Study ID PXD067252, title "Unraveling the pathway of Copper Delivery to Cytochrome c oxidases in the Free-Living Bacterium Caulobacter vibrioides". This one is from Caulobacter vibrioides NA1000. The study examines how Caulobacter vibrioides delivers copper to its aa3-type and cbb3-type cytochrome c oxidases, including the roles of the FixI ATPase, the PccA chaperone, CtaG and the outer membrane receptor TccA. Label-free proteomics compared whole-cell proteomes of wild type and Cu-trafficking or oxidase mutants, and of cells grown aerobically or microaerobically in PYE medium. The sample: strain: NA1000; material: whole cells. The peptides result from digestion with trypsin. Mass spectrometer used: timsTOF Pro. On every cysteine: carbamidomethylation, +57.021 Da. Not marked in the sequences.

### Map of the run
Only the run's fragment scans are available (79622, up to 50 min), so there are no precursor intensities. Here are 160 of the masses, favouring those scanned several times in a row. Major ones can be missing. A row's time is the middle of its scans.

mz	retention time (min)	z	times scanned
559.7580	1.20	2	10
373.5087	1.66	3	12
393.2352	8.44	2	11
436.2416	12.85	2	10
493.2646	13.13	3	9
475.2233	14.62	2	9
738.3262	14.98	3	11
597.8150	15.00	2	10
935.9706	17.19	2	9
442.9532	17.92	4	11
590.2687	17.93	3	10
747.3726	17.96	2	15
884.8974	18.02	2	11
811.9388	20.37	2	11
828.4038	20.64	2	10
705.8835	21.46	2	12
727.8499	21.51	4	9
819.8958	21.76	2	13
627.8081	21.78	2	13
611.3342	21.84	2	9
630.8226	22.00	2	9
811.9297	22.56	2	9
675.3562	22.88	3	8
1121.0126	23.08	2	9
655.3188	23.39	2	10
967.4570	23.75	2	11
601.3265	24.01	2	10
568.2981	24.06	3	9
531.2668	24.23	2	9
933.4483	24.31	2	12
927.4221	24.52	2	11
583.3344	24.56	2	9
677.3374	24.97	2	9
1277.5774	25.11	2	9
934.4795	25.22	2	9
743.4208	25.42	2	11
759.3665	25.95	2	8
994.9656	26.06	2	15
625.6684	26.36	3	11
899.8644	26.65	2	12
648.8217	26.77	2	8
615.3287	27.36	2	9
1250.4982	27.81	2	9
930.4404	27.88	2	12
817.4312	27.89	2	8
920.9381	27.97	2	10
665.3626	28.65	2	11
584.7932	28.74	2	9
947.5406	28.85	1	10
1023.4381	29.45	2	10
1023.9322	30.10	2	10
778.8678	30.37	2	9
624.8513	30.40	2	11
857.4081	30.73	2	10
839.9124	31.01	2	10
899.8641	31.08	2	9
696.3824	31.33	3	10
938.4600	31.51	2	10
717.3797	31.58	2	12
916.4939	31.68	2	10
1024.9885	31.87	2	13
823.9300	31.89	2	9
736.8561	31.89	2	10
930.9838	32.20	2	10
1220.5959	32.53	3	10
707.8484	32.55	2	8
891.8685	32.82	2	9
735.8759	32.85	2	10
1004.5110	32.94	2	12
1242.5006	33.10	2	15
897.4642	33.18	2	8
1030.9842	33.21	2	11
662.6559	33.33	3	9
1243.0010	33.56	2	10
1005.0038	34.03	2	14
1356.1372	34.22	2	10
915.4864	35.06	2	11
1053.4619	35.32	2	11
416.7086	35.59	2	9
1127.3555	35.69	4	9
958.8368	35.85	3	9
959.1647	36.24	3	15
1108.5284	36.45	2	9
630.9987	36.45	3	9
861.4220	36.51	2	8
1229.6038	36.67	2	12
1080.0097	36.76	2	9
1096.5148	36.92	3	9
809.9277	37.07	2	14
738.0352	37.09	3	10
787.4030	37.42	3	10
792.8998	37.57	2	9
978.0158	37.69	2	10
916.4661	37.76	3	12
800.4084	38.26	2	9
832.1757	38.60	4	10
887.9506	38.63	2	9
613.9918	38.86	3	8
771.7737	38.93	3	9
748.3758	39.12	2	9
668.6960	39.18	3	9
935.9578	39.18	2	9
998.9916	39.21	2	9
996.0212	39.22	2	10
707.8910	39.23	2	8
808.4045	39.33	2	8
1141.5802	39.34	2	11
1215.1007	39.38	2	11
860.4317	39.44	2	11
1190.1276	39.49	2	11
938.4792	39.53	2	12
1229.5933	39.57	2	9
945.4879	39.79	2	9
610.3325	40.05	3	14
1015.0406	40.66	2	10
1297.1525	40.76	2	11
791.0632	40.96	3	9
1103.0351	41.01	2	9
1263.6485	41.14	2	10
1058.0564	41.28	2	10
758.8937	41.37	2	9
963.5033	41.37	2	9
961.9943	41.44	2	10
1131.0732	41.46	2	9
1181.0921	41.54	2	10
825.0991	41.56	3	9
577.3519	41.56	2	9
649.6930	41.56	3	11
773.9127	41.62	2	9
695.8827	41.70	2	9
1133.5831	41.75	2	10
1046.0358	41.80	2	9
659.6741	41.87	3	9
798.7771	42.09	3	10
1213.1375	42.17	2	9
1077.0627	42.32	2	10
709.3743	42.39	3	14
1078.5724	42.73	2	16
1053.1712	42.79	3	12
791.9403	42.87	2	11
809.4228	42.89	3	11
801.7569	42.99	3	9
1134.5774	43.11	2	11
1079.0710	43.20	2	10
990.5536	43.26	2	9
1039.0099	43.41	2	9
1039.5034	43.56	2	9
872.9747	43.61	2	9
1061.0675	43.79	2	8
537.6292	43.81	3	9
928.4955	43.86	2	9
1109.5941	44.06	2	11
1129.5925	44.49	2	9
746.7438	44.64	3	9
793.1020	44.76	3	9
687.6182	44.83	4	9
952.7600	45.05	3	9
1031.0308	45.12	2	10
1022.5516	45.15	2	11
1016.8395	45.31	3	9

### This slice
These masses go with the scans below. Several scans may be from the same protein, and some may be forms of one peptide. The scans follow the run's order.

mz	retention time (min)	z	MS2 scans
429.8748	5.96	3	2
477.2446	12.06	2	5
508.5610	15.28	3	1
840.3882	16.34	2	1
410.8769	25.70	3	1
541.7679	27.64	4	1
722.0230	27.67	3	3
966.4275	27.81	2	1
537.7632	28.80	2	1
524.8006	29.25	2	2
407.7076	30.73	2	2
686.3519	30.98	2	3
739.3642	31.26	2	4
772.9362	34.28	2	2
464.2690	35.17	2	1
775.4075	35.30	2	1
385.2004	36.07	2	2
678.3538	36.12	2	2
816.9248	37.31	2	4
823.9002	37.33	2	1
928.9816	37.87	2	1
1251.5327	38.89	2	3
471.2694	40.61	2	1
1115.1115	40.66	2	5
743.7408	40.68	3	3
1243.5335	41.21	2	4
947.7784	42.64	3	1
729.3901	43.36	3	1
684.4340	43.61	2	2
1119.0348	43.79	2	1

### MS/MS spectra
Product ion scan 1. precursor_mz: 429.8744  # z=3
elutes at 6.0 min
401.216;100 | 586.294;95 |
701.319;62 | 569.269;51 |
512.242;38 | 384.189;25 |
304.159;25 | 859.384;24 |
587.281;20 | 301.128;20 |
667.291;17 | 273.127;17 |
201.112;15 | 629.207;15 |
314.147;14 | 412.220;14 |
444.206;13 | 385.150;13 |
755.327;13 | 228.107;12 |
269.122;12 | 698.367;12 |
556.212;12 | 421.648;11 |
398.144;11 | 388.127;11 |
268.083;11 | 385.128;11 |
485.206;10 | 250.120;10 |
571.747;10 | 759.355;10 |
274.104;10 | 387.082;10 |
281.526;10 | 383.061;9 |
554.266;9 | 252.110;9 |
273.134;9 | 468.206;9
Identified fragments: nothing assigned
Matches: unidentified

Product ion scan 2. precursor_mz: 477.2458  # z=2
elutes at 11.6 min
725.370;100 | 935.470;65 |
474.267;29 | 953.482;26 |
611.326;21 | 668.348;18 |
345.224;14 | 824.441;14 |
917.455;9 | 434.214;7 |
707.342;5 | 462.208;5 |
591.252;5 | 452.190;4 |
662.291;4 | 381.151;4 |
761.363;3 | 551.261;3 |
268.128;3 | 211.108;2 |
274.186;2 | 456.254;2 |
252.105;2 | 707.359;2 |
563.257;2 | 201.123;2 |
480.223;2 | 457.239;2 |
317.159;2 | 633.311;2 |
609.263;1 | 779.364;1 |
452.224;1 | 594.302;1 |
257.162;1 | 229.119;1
Identified fragments:
mz,ion
274.186,y2+
345.224,y3+
474.267,y4+
611.326,y5+
668.348,y6+
725.370,y7+
824.441,y8+
229.119,b2+
480.223,b5+
609.263,b6+
779.364,b8+
257.162,y2-NH3+
456.254,y4-H2O+
457.239,y4-NH3+
594.302,y5-NH3+
707.359,y7-H2O+
211.108,b2-H2O+
268.128,b3-H2O+
462.208,b5-H2O+
591.252,b6-H2O+
662.291,b7-H2O+
761.363,b8-H2O+
201.123,a2+
452.224,a5+
953.482,precursor+
381.151,GGHE internal
Matches:
1) EVGGHEAVR, very strong, 99%
Source protein: Periplasmic protein (CCNA_03156, A0A0H3CCI1)

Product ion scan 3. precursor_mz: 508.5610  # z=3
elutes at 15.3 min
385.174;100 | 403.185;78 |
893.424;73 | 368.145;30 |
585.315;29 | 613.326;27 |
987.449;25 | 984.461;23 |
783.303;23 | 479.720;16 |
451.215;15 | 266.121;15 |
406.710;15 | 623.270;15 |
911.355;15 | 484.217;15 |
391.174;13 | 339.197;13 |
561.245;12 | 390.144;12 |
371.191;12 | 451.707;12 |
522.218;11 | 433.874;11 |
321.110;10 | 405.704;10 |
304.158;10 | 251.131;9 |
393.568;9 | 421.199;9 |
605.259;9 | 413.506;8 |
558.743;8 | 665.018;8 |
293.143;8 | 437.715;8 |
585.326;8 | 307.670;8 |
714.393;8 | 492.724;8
Identified fragments:
mz,ion
522.218,y4+
623.270,y5+
783.303,y6+
911.355,y7+
561.245,y9++
266.121,b2+
403.185,b3+
613.326,b5+
371.191,b6++
451.215,b7++
605.259,y5-H2O+
385.174,b3-H2O+
984.461,b8-H2O+
492.724,b8-H2O++
558.743,b9-NH3++
585.326,a5+
390.144,QCT internal
Matches:
1) HQHPLQCTMEKD, very strong, 99%
Source protein: ATP-dependent Clp protease adapter protein ClpS (clpS, B8GZM8)

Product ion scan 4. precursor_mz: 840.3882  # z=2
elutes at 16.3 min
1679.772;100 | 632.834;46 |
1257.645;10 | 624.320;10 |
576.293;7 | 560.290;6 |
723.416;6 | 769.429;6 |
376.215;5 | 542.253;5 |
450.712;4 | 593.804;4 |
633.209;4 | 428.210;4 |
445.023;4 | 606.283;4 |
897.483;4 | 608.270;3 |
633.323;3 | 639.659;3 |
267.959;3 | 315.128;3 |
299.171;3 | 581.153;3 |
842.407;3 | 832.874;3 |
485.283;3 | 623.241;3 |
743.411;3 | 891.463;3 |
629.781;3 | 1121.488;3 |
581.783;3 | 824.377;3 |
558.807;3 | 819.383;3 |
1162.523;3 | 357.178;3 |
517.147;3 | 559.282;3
Identified fragments:
mz,ion
1121.488,y9+
629.781,y10++
559.282,b4+
769.429,b6+
897.483,b7+
542.253,b4-NH3+
376.215,b6-H2O++
1679.772,precursor+
Matches:
1) RHQHPLQCTMEKD, strong, 90%
Source protein: ATP-dependent Clp protease adapter protein ClpS (clpS, B8GZM8)

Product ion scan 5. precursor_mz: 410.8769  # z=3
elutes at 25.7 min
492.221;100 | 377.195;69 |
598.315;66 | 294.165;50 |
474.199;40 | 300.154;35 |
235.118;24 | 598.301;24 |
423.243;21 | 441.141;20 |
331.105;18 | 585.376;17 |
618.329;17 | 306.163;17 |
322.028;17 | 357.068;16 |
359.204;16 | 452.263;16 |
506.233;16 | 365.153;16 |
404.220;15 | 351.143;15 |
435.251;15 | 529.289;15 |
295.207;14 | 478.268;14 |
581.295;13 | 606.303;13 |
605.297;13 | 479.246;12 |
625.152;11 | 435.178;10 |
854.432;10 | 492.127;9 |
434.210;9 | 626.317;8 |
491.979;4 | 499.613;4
Identified fragments:
mz,ion
306.163,y2+
377.195,y3+
492.221,y4+
605.297,y5+
294.165,b2+
479.246,b4+
626.317,b5+
854.432,b7+
404.220,b3-H2O+
598.315,a5+
300.154,LDA internal
Matches:
1) RHQGFLDAMR, very strong, 99%
Source protein: LacI-family transcriptional regulator (CCNA_02132, A0A0H3C9V7)

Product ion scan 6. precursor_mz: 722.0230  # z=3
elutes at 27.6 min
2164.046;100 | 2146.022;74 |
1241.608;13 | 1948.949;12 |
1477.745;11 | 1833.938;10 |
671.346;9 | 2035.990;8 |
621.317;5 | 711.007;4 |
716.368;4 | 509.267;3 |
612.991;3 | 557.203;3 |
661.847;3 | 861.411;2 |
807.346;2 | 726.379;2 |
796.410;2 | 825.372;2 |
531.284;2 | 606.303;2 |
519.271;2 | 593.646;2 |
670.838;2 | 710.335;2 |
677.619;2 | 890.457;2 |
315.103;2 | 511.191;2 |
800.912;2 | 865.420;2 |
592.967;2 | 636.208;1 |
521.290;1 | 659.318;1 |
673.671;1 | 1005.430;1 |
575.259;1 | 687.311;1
Identified fragments:
mz,ion
521.290,y5+
861.411,y8+
509.267,y9++
1241.608,y11+
621.317,y11++
670.838,y12++
1477.745,y13+
1833.938,y16+
1948.949,y17+
2035.990,y18+
687.311,b6+
661.847,y12-H2O++
557.203,b5-NH3+
807.346,b7-NH3+
659.318,a6+
2164.046,precursor+
Matches:
1) QSDGWIHVHSRPNEGAAFR, very strong, 99%
Source protein: histidine kinase (cckA, A0A0H3C8Q4)

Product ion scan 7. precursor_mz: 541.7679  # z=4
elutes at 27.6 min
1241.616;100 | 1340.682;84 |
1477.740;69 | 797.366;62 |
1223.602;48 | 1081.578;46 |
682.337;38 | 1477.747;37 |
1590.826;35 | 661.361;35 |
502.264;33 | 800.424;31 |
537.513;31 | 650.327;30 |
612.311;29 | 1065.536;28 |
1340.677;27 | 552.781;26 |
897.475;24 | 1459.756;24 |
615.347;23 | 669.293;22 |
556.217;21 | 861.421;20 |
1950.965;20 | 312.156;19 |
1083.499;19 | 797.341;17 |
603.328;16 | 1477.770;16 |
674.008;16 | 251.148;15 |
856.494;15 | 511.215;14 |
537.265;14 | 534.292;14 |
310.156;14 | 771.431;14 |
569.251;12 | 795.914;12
The same neutral mass as scan 6, in a different charge state and at about the same time. The peaks in common include that scan's y8+, y11+ and y13+.
Identified fragments:
mz,ion
650.327,y6+
861.421,y8+
552.781,y10++
1241.616,y11+
1340.682,y12+
1477.740,y13+
1590.826,y14+
795.914,y14++
1223.602,y11-H2O+
612.311,y11-H2O++
556.217,b5-H2O+
669.293,b6-H2O+
537.265,precursor-H2O++++
537.513,precursor-NH3++++
251.148,IH internal
Matches:
1) QSDGWIHVHSRPNEGAAFR, strong, 90%
Source protein: histidine kinase (cckA, A0A0H3C8Q4)

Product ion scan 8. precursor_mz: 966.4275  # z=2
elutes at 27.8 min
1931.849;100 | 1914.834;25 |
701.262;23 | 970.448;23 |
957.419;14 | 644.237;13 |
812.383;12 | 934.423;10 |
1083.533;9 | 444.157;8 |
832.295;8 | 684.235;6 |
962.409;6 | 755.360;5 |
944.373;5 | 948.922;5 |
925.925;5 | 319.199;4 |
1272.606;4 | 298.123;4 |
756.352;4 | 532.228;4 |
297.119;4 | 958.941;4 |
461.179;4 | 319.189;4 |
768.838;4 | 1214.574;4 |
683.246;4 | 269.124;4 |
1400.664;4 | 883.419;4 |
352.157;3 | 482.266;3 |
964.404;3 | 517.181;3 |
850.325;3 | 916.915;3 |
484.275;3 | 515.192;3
Identified fragments:
mz,ion
319.199,y3+
482.266,y4+
755.360,y7+
812.383,y8+
883.419,y9+
970.448,y10+
1083.533,y11+
1214.574,y12+
461.179,b4+
532.228,b5+
962.409,b9+
297.119,b3-NH3+
444.157,b4-NH3+
515.192,b5-NH3+
644.237,b6-NH3+
701.262,b7-NH3+
832.295,b8-NH3+
957.419,precursor-H2O++
1931.849,precursor+
Matches:
1) QGQM(+15.99)AEGMLSAGGTDYTAK, very strong, 99%
Source protein: histidine kinase (cckA, A0A0H3C8Q4)

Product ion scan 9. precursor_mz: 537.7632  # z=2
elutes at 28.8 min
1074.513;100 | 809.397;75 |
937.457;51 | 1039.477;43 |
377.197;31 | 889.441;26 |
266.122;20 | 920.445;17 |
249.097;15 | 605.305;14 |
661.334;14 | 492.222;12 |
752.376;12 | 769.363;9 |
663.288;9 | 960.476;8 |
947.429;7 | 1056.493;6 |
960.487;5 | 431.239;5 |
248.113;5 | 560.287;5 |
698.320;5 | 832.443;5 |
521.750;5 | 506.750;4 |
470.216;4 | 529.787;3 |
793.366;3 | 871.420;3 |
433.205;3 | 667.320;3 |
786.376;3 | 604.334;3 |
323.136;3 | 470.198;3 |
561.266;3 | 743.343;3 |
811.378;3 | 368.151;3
Relative to scan 5, the neutral mass is about 156.10 Da lighter. Recurring here: that scan's y3+, y4+ and y5+. Moved by the same mass: that scan's b5+ to 470.216 (b4+ here), b7+ to 698.320 (b6+ here).
Identified fragments:
mz,ion
377.197,y3+
492.222,y4+
605.305,y5+
752.376,y6+
809.397,y7+
937.457,y8+
266.122,b2+
470.216,b4+
698.320,b6+
769.363,b7+
248.113,b2-H2O+
249.097,b2-NH3+
1074.513,precursor+
433.205,GFLD internal
Matches:
1) HQGFLDAMR, very strong, 99%
Source protein: LacI-family transcriptional regulator (CCNA_02132, A0A0H3C9V7)

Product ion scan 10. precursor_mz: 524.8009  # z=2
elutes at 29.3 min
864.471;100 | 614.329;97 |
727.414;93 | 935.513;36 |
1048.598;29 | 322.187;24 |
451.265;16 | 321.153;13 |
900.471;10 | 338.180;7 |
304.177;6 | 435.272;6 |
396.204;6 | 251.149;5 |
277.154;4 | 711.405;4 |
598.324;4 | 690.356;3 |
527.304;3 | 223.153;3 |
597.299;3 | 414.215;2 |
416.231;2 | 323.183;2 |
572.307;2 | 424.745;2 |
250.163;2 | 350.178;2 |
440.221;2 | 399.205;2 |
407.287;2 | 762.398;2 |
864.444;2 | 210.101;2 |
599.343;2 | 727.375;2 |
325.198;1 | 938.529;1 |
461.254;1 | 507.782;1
Identified fragments:
mz,ion
338.180,y2+
451.265,y3+
614.329,y4+
727.414,y5+
864.471,y6+
935.513,y7+
322.187,b3+
435.272,b4+
598.324,b5+
321.153,y2-NH3+
597.299,y4-NH3+
304.177,b3-H2O+
1048.598,precursor+
223.153,HL-CO internal
251.149,HL internal
277.154,LY internal
414.215,HLY internal
Matches:
1) IAHLYLYR, very strong, 99%
Source protein: histidine kinase (cckA, A0A0H3C8Q4)

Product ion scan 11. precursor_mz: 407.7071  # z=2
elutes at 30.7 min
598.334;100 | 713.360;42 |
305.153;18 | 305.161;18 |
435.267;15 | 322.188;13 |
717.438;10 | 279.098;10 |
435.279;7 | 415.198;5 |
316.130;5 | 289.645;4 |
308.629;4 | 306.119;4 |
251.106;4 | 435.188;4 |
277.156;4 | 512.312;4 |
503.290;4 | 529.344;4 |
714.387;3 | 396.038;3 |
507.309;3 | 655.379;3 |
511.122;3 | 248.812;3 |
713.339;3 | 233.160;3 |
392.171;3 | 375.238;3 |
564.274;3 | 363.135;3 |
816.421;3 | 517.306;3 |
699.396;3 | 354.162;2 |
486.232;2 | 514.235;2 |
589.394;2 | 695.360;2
Identified fragments:
mz,ion
598.334,y6+
Matches:
1) ESTGPAPR, weak, 60%
2) another sequence or form, weak, 40%
Source protein: a variant or close relative of LacI-family transcriptional regulator (CCNA_02132, A0A0H3C9V7), if the peptide is right

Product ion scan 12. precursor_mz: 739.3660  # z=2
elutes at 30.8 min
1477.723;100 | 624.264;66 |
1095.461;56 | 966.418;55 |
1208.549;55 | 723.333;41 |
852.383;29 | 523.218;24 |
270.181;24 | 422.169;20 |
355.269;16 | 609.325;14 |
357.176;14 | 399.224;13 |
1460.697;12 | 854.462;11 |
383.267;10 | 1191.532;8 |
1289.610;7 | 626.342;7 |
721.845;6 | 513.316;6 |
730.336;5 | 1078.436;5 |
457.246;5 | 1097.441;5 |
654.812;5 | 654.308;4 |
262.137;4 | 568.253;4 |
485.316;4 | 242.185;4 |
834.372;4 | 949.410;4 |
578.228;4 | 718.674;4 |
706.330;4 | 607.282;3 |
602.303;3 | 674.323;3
Identified fragments:
mz,ion
262.137,y2+
422.169,y3+
523.218,y4+
624.264,y5+
723.333,y6+
852.383,y7+
966.418,y8+
1095.461,y9+
1208.549,y10+
654.308,y11++
270.181,b3+
383.267,b4+
626.342,b6+
854.462,b8+
834.372,y7-H2O+
1078.436,y9-NH3+
1191.532,y10-NH3+
1289.610,y11-H2O+
609.325,b6-NH3+
242.185,a3+
355.269,a4+
1477.723,precursor+
357.176,LEN internal
399.224,GVLE internal
654.812,y11++ isotope
Matches:
1) LGVLENEVTTCDK, very strong, 99%
Source protein: Fumarylacetoacetate hydrolase family protein (xylX, A0A0H3C4T2)

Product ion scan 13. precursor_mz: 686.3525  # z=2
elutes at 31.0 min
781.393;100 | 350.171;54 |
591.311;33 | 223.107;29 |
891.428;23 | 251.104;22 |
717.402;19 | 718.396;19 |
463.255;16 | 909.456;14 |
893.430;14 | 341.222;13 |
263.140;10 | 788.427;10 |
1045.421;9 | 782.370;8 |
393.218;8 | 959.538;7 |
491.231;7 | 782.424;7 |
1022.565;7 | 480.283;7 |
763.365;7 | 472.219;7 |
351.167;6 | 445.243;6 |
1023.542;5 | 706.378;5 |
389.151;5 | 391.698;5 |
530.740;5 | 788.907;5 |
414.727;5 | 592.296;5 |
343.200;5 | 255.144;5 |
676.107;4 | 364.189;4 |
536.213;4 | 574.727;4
Identified fragments:
mz,ion
393.218,y3+
781.393,y6+
909.456,y7+
251.104,b2+
350.171,b3+
463.255,b4+
591.311,b5+
445.243,b4-H2O+
223.107,a2+
263.140,YV internal
341.222,VLQ internal
Matches:
1) SYVLQPYQM(+15.99)VK, very strong, 99%
Source protein: Peptide chain release factor 2 (prfB, B8GWM3)

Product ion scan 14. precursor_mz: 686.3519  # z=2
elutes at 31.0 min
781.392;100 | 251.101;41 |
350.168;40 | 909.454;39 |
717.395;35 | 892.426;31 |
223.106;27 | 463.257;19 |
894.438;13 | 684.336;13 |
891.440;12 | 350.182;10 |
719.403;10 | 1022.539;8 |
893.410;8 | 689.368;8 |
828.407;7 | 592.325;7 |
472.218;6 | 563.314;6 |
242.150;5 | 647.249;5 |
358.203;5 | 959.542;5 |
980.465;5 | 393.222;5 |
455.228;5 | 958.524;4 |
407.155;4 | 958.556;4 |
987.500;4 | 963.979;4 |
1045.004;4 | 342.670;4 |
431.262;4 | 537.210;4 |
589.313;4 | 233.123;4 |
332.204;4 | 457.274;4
Same precursor as scan 13 and at about the same time. The peaks in common include that scan's b2+, b3+, b4+, y3+, y6+ and y7+.
Identified fragments:
mz,ion
393.222,y3+
684.336,y5+
342.670,y5++
781.392,y6+
909.454,y7+
455.228,y7++
1022.539,y8+
251.101,b2+
350.168,b3+
463.257,b4+
457.274,y4-CH4SO+
717.395,y6-CH4SO+
892.426,y7-NH3+
223.106,a2+
242.150,LQ internal
Matches:
1) SYVLQPYQM(+15.99)VK, very strong, 99%
Source protein: Peptide chain release factor 2 (prfB, B8GWM3)

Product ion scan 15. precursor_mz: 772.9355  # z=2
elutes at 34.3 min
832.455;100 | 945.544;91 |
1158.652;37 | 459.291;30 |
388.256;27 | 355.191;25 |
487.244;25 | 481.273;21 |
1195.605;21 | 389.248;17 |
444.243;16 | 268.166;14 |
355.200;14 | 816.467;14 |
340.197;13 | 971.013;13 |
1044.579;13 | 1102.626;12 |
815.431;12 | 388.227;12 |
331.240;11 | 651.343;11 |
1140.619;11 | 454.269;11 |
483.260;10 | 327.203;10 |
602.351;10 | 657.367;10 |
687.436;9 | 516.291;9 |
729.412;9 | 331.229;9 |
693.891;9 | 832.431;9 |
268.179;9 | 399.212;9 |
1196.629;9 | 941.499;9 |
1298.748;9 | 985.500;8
Identified fragments:
mz,ion
331.229,y3+
388.256,y4+
459.291,y5+
832.455,y9+
945.544,y10+
1158.652,y13+
444.243,b5+
815.431,y9-NH3+
1140.619,y13-H2O+
657.367,y15-NH3++
268.166,b3-H2O+
483.260,b6-H2O+
1196.629,b14-H2O+
327.203,GGVL internal
Matches:
1) ITATGGVLSNTAAGLAK, strong, 90%
Source protein: Imidazolonepropionase-related amidohydrolase (CCNA_00302, A0A0H3C5L3)

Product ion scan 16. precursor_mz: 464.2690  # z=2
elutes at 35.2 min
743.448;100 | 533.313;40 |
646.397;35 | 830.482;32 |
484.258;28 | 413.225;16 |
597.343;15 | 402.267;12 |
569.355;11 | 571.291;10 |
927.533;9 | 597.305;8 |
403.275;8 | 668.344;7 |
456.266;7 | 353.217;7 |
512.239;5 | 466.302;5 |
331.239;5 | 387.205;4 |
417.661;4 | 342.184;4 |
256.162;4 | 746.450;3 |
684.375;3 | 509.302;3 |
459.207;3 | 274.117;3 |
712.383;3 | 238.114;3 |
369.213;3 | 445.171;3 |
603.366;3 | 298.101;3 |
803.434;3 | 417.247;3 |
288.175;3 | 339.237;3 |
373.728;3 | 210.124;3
Identified fragments:
mz,ion
331.239,y3+
402.267,y4+
533.313,y5+
646.397,y6+
743.448,y7+
830.482,y8+
597.305,b6+
668.344,b7+
927.533,precursor+
342.184,PLM internal
387.205,LMAA internal
413.225,PLMA internal
484.258,PLMAA internal
597.343,PLMAAL internal
Matches:
1) PSPLMAALK, very strong, 99%
Source protein: ABC-type polysaccharide/polyol phosphate export system, permease component (CCNA_00671, A0A0H3C603)

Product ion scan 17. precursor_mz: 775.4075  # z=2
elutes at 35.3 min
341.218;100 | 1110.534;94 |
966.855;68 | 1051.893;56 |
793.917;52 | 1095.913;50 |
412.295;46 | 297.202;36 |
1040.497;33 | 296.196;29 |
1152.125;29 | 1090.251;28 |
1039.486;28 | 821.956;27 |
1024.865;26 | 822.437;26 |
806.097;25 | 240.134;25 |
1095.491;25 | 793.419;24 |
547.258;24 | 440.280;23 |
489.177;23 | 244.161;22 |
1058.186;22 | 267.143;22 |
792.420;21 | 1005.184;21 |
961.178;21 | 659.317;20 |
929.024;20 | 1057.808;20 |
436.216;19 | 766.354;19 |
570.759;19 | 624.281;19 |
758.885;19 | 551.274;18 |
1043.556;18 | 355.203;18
Identified fragments:
mz,ion
551.274,y5+
792.420,y8+
1039.486,y10+
1110.534,y11+
341.218,b3+
440.280,b4+
547.258,y11-NH3++
1040.497,y10+ isotope
Matches:
1) LINVASCAGLYGSPK, strong, 90%
Source protein: SDR family dehydrogenase, group 9 (CCNA_03061, A0A0H3CC91)

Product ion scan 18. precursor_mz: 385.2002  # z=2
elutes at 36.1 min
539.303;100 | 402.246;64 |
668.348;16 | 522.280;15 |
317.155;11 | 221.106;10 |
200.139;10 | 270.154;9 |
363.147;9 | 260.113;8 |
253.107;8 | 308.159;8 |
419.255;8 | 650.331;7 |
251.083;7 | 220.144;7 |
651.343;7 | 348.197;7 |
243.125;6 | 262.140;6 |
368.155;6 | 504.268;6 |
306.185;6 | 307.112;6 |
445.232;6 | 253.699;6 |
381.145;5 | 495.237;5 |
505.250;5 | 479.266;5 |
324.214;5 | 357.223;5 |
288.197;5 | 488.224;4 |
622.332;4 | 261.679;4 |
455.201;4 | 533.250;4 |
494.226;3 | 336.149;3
Identified fragments:
mz,ion
539.303,y5+
270.154,y5++
668.348,y6+
522.280,y5-NH3+
650.331,y6-H2O+
Matches:
1) TEAGVHR, very weak, 25%
2) another sequence or form, moderate, 75%
Source protein: Peptide chain release factor 2 (prfB, B8GWM3), if the peptide is right

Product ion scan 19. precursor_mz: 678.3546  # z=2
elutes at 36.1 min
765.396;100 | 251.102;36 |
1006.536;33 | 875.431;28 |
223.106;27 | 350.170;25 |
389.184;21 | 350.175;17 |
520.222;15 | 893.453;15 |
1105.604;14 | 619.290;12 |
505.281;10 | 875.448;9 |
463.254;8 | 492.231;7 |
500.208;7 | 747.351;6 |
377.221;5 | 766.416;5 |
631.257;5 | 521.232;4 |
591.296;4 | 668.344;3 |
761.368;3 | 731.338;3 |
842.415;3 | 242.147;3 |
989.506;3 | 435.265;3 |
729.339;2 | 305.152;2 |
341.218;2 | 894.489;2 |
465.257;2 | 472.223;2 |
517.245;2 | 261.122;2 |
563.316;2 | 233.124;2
Against scan 14, this peptide measures about 15.99 Da lighter. Shared peaks include that scan's b2+, b3+ and b4+. Moved by the same mass: scan 14's y3+ to 377.221, y5+ to 668.344, y6+ to 765.396, y7+ to 893.453, y8+ to 1006.536.
Identified fragments:
mz,ion
377.221,y3+
505.281,y4+
668.344,y5+
765.396,y6+
893.453,y7+
1006.536,y8+
1105.604,y9+
251.102,b2+
350.170,b3+
463.254,b4+
989.506,y8-NH3+
223.106,a2+
261.122,PY internal
341.218,VLQ internal
389.184,QPY internal
520.222,PYQM internal
619.290,PYQMV internal
Matches:
1) SYVLQPYQMVK, very strong, 99%
Source protein: Peptide chain release factor 2 (prfB, B8GWM3)

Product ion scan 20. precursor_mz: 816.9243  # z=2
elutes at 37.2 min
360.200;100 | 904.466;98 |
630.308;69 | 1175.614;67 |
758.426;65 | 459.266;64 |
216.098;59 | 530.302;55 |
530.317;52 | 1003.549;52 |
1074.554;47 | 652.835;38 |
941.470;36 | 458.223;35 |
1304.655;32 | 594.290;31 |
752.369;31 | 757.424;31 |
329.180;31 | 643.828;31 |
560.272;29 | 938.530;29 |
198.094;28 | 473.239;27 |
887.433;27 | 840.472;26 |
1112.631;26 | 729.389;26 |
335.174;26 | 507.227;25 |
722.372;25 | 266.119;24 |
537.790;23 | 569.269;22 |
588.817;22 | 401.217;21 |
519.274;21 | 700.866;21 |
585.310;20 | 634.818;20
Identified fragments:
mz,ion
360.200,y3+
459.266,y4+
530.302,y5+
757.424,y7+
904.466,y8+
1003.549,y9+
1074.554,y10+
537.790,y10++
1175.614,y11+
1304.655,y12+
652.835,y12++
216.098,b2+
329.180,b3+
458.223,b4+
630.308,b6+
729.389,b7+
840.472,y8-CH4SO+
887.433,y8-NH3+
643.828,y12-H2O++
700.866,y13-NH3++
Matches:
1) SQLETAVM(+15.99)NLAVNAR, very strong, 99%
Source protein: histidine kinase (cckA, A0A0H3C8Q4)

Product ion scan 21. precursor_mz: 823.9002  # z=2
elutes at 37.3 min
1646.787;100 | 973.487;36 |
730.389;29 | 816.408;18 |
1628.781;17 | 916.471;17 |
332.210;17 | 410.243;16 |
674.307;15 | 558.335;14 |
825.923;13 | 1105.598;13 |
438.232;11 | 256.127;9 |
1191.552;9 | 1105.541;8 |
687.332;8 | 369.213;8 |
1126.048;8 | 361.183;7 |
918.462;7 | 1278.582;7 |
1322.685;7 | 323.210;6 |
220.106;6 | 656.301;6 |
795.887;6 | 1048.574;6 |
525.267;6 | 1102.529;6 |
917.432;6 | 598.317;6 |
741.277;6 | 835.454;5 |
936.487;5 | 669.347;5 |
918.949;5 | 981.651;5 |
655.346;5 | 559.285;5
Identified fragments:
mz,ion
558.335,y5+
730.389,y7+
916.471,y8+
973.487,y9+
1191.552,y11+
1278.582,y12+
256.127,b3+
369.213,b4+
674.307,b7+
917.432,b9+
655.346,y6-H2O+
687.332,y13-H2O++
438.232,b5-H2O+
525.267,b6-H2O+
656.301,b7-H2O+
1646.787,precursor+
Matches:
1) GPTLSSMGWGDQVGVR, strong, 90%
Source protein: Fumarylacetoacetate hydrolase family protein (xylX, A0A0H3C4T2)

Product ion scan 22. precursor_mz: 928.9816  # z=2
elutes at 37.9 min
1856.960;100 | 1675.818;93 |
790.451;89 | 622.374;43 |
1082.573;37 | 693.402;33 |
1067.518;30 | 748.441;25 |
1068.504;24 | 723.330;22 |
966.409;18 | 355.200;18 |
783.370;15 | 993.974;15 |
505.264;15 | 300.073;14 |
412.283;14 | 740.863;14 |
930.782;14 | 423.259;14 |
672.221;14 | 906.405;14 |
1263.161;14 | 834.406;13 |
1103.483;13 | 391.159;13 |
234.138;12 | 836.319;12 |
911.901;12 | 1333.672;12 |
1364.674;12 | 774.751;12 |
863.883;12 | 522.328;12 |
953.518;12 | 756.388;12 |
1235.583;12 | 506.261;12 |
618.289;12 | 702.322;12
Identified fragments:
mz,ion
622.374,y6+
693.402,y7+
790.451,y8+
953.518,y9+
1082.573,y10+
1067.518,b10+
1235.583,b12+
1364.674,y13-NH3+
1856.960,precursor+
Matches:
1) ALGYAGEIEYPAPPPVGR, strong, 90%
Source protein: Outer membrane lipoprotein Blc (CCNA_03011, A0A0H3CC38)

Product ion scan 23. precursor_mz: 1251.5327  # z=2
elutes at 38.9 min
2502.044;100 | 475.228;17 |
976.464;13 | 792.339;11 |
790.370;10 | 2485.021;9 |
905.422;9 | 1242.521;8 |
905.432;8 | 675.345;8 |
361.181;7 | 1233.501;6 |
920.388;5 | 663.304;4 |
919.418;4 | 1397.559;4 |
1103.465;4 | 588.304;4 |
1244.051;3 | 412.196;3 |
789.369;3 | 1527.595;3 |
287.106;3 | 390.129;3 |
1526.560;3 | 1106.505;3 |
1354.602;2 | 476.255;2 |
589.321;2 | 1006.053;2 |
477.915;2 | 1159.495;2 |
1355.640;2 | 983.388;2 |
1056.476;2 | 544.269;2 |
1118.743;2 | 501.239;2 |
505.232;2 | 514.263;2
Identified fragments:
mz,ion
361.181,y3+
475.228,y4+
588.304,y5+
675.345,y6+
790.370,y7+
919.418,y8+
1397.559,y12+
920.388,y16++
663.304,b6+
792.339,b7+
905.422,b8+
976.464,b9+
1103.465,y10-H2O+
1233.501,y11-NH3+
1242.521,precursor-H2O++
2502.044,precursor+
Matches:
1) DALEYAELAEM(+15.99)ESDEDSLNDAR, very strong, 99%
Source protein: Peptide chain release factor 2 (prfB, B8GWM3)

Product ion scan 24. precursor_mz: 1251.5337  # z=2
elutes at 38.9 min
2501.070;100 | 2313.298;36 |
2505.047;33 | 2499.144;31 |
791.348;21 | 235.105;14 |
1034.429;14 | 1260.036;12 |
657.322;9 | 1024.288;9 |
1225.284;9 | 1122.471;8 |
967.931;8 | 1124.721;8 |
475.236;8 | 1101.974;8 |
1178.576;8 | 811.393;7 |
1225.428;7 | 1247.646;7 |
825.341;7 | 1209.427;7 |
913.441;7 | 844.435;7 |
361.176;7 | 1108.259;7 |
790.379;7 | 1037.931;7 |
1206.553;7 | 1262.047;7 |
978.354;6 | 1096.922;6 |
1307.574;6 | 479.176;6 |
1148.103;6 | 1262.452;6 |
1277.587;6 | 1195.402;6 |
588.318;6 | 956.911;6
The same precursor as scan 23 and at about the same time. Recurring here: scan 23's y3+, y4+, y5+ and y7+.
Identified fragments:
mz,ion
361.176,y3+
475.236,y4+
588.318,y5+
790.379,y7+
1034.429,y9+
1101.974,y19++
657.322,y6-H2O+
Matches:
1) DALEYAELAEM(+15.99)ESDEDSLNDAR, weak, 60%
2) another sequence or form, weak, 40%
Source protein: Peptide chain release factor 2 (prfB, B8GWM3), if the peptide is right

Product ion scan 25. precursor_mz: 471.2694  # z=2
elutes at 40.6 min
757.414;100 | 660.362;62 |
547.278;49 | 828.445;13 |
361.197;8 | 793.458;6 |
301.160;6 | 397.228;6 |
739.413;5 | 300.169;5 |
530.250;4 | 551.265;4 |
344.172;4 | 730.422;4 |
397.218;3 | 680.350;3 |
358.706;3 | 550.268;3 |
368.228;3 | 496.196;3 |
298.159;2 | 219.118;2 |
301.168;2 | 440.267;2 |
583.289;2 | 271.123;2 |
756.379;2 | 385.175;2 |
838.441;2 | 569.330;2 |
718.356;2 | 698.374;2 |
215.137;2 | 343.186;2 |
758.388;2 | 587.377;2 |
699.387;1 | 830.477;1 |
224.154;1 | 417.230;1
Identified fragments:
mz,ion
361.197,y2+
547.278,y3+
660.362,y4+
757.414,y5+
828.445,y6+
343.186,y2-H2O+
344.172,y2-NH3+
530.250,y3-NH3+
300.169,LW internal
Matches:
1) LAPLWWR, very strong, 99%
Source protein: ABC-type polysaccharide/polyol phosphate export system, permease component (CCNA_00671, A0A0H3C603)

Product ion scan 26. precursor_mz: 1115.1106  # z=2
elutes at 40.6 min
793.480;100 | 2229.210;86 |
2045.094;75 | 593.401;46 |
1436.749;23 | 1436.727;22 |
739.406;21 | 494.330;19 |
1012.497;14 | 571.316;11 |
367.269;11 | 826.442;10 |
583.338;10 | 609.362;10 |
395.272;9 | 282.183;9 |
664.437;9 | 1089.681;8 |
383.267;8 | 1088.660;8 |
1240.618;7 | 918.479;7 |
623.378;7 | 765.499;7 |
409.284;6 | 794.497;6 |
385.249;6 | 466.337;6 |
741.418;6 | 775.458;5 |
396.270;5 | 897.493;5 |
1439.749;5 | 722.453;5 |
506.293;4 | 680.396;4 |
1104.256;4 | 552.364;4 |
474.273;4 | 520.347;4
Identified fragments:
mz,ion
474.273,y4+
571.316,y5+
739.406,y7+
826.442,y8+
897.493,y9+
1012.497,y10+
1240.618,y12+
1436.749,y14+
2045.094,y20+
282.183,b3+
395.272,b4+
494.330,b5+
593.401,b6+
664.437,b7+
793.480,b8+
1088.660,b11+
775.458,b8-H2O+
367.269,a4+
466.337,a5+
2229.210,precursor+
383.267,IVVA internal
609.362,PIVVAE internal
Matches:
1) LAPIVVAEPVVEDASPAPVAER, very strong, 99%
Source protein: histidine kinase (cckA, A0A0H3C8Q4)

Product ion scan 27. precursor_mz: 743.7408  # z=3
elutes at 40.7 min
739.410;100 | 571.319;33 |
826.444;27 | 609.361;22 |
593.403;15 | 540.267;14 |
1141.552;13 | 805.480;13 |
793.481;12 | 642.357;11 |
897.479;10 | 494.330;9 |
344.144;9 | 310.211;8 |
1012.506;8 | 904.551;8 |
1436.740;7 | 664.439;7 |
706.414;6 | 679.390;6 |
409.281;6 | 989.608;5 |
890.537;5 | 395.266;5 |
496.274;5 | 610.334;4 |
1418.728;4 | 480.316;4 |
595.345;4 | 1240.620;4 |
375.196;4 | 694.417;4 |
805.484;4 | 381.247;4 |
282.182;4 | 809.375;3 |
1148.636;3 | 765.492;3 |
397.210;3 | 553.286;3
Same neutral mass as scan 26, in a different charge state and at about the same time. The peaks in common include scan 26's b8+, y5+, y7+, y8+, y9+, y10+, y12+ and y14+.
Identified fragments:
mz,ion
375.196,y3+
571.319,y5+
642.357,y6+
739.410,y7+
826.444,y8+
897.479,y9+
1012.506,y10+
1141.552,y11+
1240.620,y12+
1436.740,y14+
282.182,b3+
395.266,b4+
494.330,b5+
593.403,b6+
664.439,b7+
793.481,b8+
890.537,b9+
989.608,b10+
1418.728,y14-H2O+
765.492,a8+
310.211,PIV internal
344.144,VED internal
381.247,APIV internal
397.210,VAEP internal
409.281,PIVV internal
480.316,PIVVA internal
540.267,PVVED internal
609.361,PIVVAE internal
Matches:
1) LAPIVVAEPVVEDASPAPVAER, very strong, 99%
Source protein: histidine kinase (cckA, A0A0H3C8Q4)

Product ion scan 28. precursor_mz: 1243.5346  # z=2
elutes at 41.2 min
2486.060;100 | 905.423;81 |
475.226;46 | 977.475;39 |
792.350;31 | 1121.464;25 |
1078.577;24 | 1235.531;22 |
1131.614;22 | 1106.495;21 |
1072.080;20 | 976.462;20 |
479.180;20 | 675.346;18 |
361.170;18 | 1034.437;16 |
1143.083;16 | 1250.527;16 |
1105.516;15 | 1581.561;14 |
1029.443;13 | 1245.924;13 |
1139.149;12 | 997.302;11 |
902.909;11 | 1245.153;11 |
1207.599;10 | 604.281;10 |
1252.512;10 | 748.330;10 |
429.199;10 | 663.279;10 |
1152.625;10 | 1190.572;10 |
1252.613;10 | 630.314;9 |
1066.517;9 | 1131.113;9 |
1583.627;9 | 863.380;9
Against scan 23, the neutral mass is about 16.00 Da lighter. The peaks in common include scan 23's b7+, b8+, b9+, y4+ and y6+.
Identified fragments:
mz,ion
475.226,y4+
675.346,y6+
1034.437,y9+
1121.464,y10+
1250.527,y11+
1029.443,y18++
429.199,b4+
792.350,b7+
905.423,b8+
976.462,b9+
1105.516,b10+
2486.060,precursor+
Matches:
1) DALEYAELAEMESDEDSLNDAR, strong, 90%
Source protein: Peptide chain release factor 2 (prfB, B8GWM3)

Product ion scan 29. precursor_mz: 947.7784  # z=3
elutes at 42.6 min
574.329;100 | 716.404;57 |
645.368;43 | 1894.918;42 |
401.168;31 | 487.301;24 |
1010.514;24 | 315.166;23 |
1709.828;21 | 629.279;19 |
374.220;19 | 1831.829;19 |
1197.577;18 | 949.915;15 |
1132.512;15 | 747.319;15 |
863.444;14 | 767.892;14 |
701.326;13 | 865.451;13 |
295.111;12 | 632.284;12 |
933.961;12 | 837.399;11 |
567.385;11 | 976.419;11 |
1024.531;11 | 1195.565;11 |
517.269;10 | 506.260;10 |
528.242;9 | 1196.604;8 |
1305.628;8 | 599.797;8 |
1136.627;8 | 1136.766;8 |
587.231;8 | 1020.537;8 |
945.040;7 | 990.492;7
Identified fragments:
mz,ion
374.220,y3+
487.301,y4+
574.329,y5+
645.368,y6+
716.404,y7+
863.444,y8+
1010.514,y9+
1709.828,y16+
315.166,b3+
632.284,b6+
747.319,b7+
976.419,b9+
1132.512,b11+
1831.829,b18+
295.111,FM(+15.99) internal
401.168,LDGD internal
Matches:
1) TNVETSDTQGVLDGDLDAFM(+15.99)AASLAQR, strong, 90%
Source protein: Peptide chain release factor 2 (prfB, B8GWM3)

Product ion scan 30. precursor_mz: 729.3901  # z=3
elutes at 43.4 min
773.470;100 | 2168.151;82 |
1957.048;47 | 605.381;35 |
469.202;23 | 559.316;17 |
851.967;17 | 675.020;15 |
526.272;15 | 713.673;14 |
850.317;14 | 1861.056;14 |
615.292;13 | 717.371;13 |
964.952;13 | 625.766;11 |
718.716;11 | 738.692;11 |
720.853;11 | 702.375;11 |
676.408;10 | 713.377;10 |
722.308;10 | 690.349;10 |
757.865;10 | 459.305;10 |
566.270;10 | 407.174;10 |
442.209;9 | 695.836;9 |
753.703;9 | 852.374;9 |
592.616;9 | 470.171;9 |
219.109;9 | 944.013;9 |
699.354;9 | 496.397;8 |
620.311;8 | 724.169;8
Identified fragments:
mz,ion
605.381,y5+
676.408,y6+
773.470,y7+
559.316,y10++
1957.048,y18+
469.202,b5-NH3+
526.272,b10-H2O++
407.174,YGW internal
442.209,WGTP internal
Matches:
1) QTANALLHYGWGTPAFVLAR, strong, 90%
Source protein: Probable lipid II flippase MurJ (murJ, Q9AC04)

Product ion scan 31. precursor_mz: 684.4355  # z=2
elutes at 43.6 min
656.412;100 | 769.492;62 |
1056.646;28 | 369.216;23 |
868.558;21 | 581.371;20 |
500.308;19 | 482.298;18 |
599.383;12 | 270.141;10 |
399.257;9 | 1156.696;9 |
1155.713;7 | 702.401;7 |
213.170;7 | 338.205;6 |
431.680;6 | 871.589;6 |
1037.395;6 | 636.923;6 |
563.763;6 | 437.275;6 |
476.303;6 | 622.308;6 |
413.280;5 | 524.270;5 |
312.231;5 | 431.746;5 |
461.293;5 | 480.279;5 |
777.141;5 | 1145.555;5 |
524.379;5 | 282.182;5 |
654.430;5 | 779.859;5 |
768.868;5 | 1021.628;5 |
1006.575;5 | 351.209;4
Identified fragments:
mz,ion
656.412,y6+
769.492,y7+
868.558,y8+
1056.646,y10+
1155.713,y11+
312.231,b3+
399.257,b4+
500.308,b5+
599.383,b6+
476.303,y9-H2O++
482.298,b5-H2O+
581.371,b6-H2O+
Matches:
1) VLVSTVIPVLTAR, very strong, 99%
Source protein: Undecaprenyl-phosphate beta-N-acetyl-D-fucosaminephosphotransferase (CCNA_01553, A0A0H3C8D9)

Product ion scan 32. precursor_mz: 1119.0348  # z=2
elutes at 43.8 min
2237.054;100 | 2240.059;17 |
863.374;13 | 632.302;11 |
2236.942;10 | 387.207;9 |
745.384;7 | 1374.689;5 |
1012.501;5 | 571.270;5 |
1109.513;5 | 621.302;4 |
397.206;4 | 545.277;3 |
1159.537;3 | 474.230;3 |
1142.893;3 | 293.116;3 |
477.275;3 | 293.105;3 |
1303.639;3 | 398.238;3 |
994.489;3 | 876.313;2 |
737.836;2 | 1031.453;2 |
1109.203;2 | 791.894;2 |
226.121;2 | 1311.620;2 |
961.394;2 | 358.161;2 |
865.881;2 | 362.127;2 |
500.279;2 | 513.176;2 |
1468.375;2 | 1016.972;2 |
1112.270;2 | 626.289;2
Identified fragments:
mz,ion
474.230,y4+
545.277,y5+
632.302,y6+
745.384,y7+
1374.689,y13+
293.116,b2+
863.374,b7+
1031.453,b9+
1159.537,b11+
2237.054,precursor+
Matches:
1) YEVLDQDPAGAWFISASPDR, strong, 90%
Source protein: Outer membrane lipoprotein Blc (CCNA_03011, A0A0H3CC38)

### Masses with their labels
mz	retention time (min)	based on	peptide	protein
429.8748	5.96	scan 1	unknown	-
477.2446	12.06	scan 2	EVGGHEAVR	Periplasmic protein (A0A0H3CCI1)
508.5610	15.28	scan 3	HQHPLQCTMEKD	clpS
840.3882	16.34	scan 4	RHQHPLQCTMEKD	clpS
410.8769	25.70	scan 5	RHQGFLDAMR	LacI-family transcriptional regulator (A0A0H3C9V7)
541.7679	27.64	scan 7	QSDGWIHVHSRPNEGAAFR	cckA
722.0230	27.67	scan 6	QSDGWIHVHSRPNEGAAFR	cckA
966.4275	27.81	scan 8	QGQM(+15.99)AEGMLSAGGTDYTAK	cckA
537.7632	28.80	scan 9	HQGFLDAMR	LacI-family transcriptional regulator (A0A0H3C9V7)
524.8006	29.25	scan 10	IAHLYLYR	cckA
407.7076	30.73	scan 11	ESTGPAPR (uncertain)	a variant or close relative of LacI-family transcriptional regulator (A0A0H3C9V7), if the peptide is right
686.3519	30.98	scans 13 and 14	SYVLQPYQM(+15.99)VK	prfB
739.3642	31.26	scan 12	LGVLENEVTTCDK	xylX
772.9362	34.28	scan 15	ITATGGVLSNTAAGLAK	Imidazolonepropionase-related amidohydrolase (A0A0H3C5L3)
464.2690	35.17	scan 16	PSPLMAALK	ABC-type polysaccharide/polyol phosphate export system, permease component (A0A0H3C603)
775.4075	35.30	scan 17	LINVASCAGLYGSPK	SDR family dehydrogenase, group 9 (A0A0H3CC91)
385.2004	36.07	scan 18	TEAGVHR (only a guess)	prfB, if the peptide is right
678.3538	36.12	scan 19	SYVLQPYQMVK	prfB
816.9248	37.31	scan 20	SQLETAVM(+15.99)NLAVNAR	cckA
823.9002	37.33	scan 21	GPTLSSMGWGDQVGVR	xylX
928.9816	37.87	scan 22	ALGYAGEIEYPAPPPVGR	Outer membrane lipoprotein Blc (A0A0H3CC38)
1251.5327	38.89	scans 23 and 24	DALEYAELAEM(+15.99)ESDEDSLNDAR	prfB
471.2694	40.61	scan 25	LAPLWWR	ABC-type polysaccharide/polyol phosphate export system, permease component (A0A0H3C603)
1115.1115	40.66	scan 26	LAPIVVAEPVVEDASPAPVAER	cckA
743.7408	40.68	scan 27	LAPIVVAEPVVEDASPAPVAER	cckA
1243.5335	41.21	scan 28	DALEYAELAEMESDEDSLNDAR	prfB
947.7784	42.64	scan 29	TNVETSDTQGVLDGDLDAFM(+15.99)AASLAQR	prfB
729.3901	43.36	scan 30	QTANALLHYGWGTPAFVLAR	murJ
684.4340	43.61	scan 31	VLVSTVIPVLTAR	Undecaprenyl-phosphate beta-N-acetyl-D-fucosaminephosphotransferase (A0A0H3C8D9)
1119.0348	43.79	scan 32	YEVLDQDPAGAWFISASPDR	Outer membrane lipoprotein Blc (A0A0H3CC38)

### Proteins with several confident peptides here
- Scans 3 and 4: 2 peptides of ATP-dependent Clp protease adapter protein ClpS (clpS, B8GZM8). These scans cover residues 97-109 of its 109 residues.
- Scans 5 and 9: 2 peptides of LacI-family transcriptional regulator (CCNA_02132, A0A0H3C9V7). These scans cover residues 198-207 of its 339 residues. Scan 11 may belong here too.
- Scans 6, 7, 8, 10, 20, 26 and 27: 5 peptides of histidine kinase (cckA, A0A0H3C8Q4). These scans cover residues 137-155, 168-189, 275-282, 422-436 and 519-537 of its 691 residues.
- Scans 12 and 21: 2 peptides of Fumarylacetoacetate hydrolase family protein (xylX, A0A0H3C4T2). These scans cover residues 180-195 and 351-363 of its 384 residues.
- Scans 13, 14, 19, 23, 28 and 29: 3 peptides of Peptide chain release factor 2 (prfB, B8GWM3). These scans cover residues 74-95, 320-330 and 334-360 of its 371 residues. Scans 18 and 24 may belong here too.
- Scans 16 and 25: 2 peptides of ABC-type polysaccharide/polyol phosphate export system, permease component (CCNA_00671, A0A0H3C603). These scans cover residues 2-10 and 18-24 of its 263 residues.
- Scans 22 and 32: 2 peptides of Outer membrane lipoprotein Blc (CCNA_03011, A0A0H3CC38). These scans cover residues 108-127 and 152-169 of its 169 residues.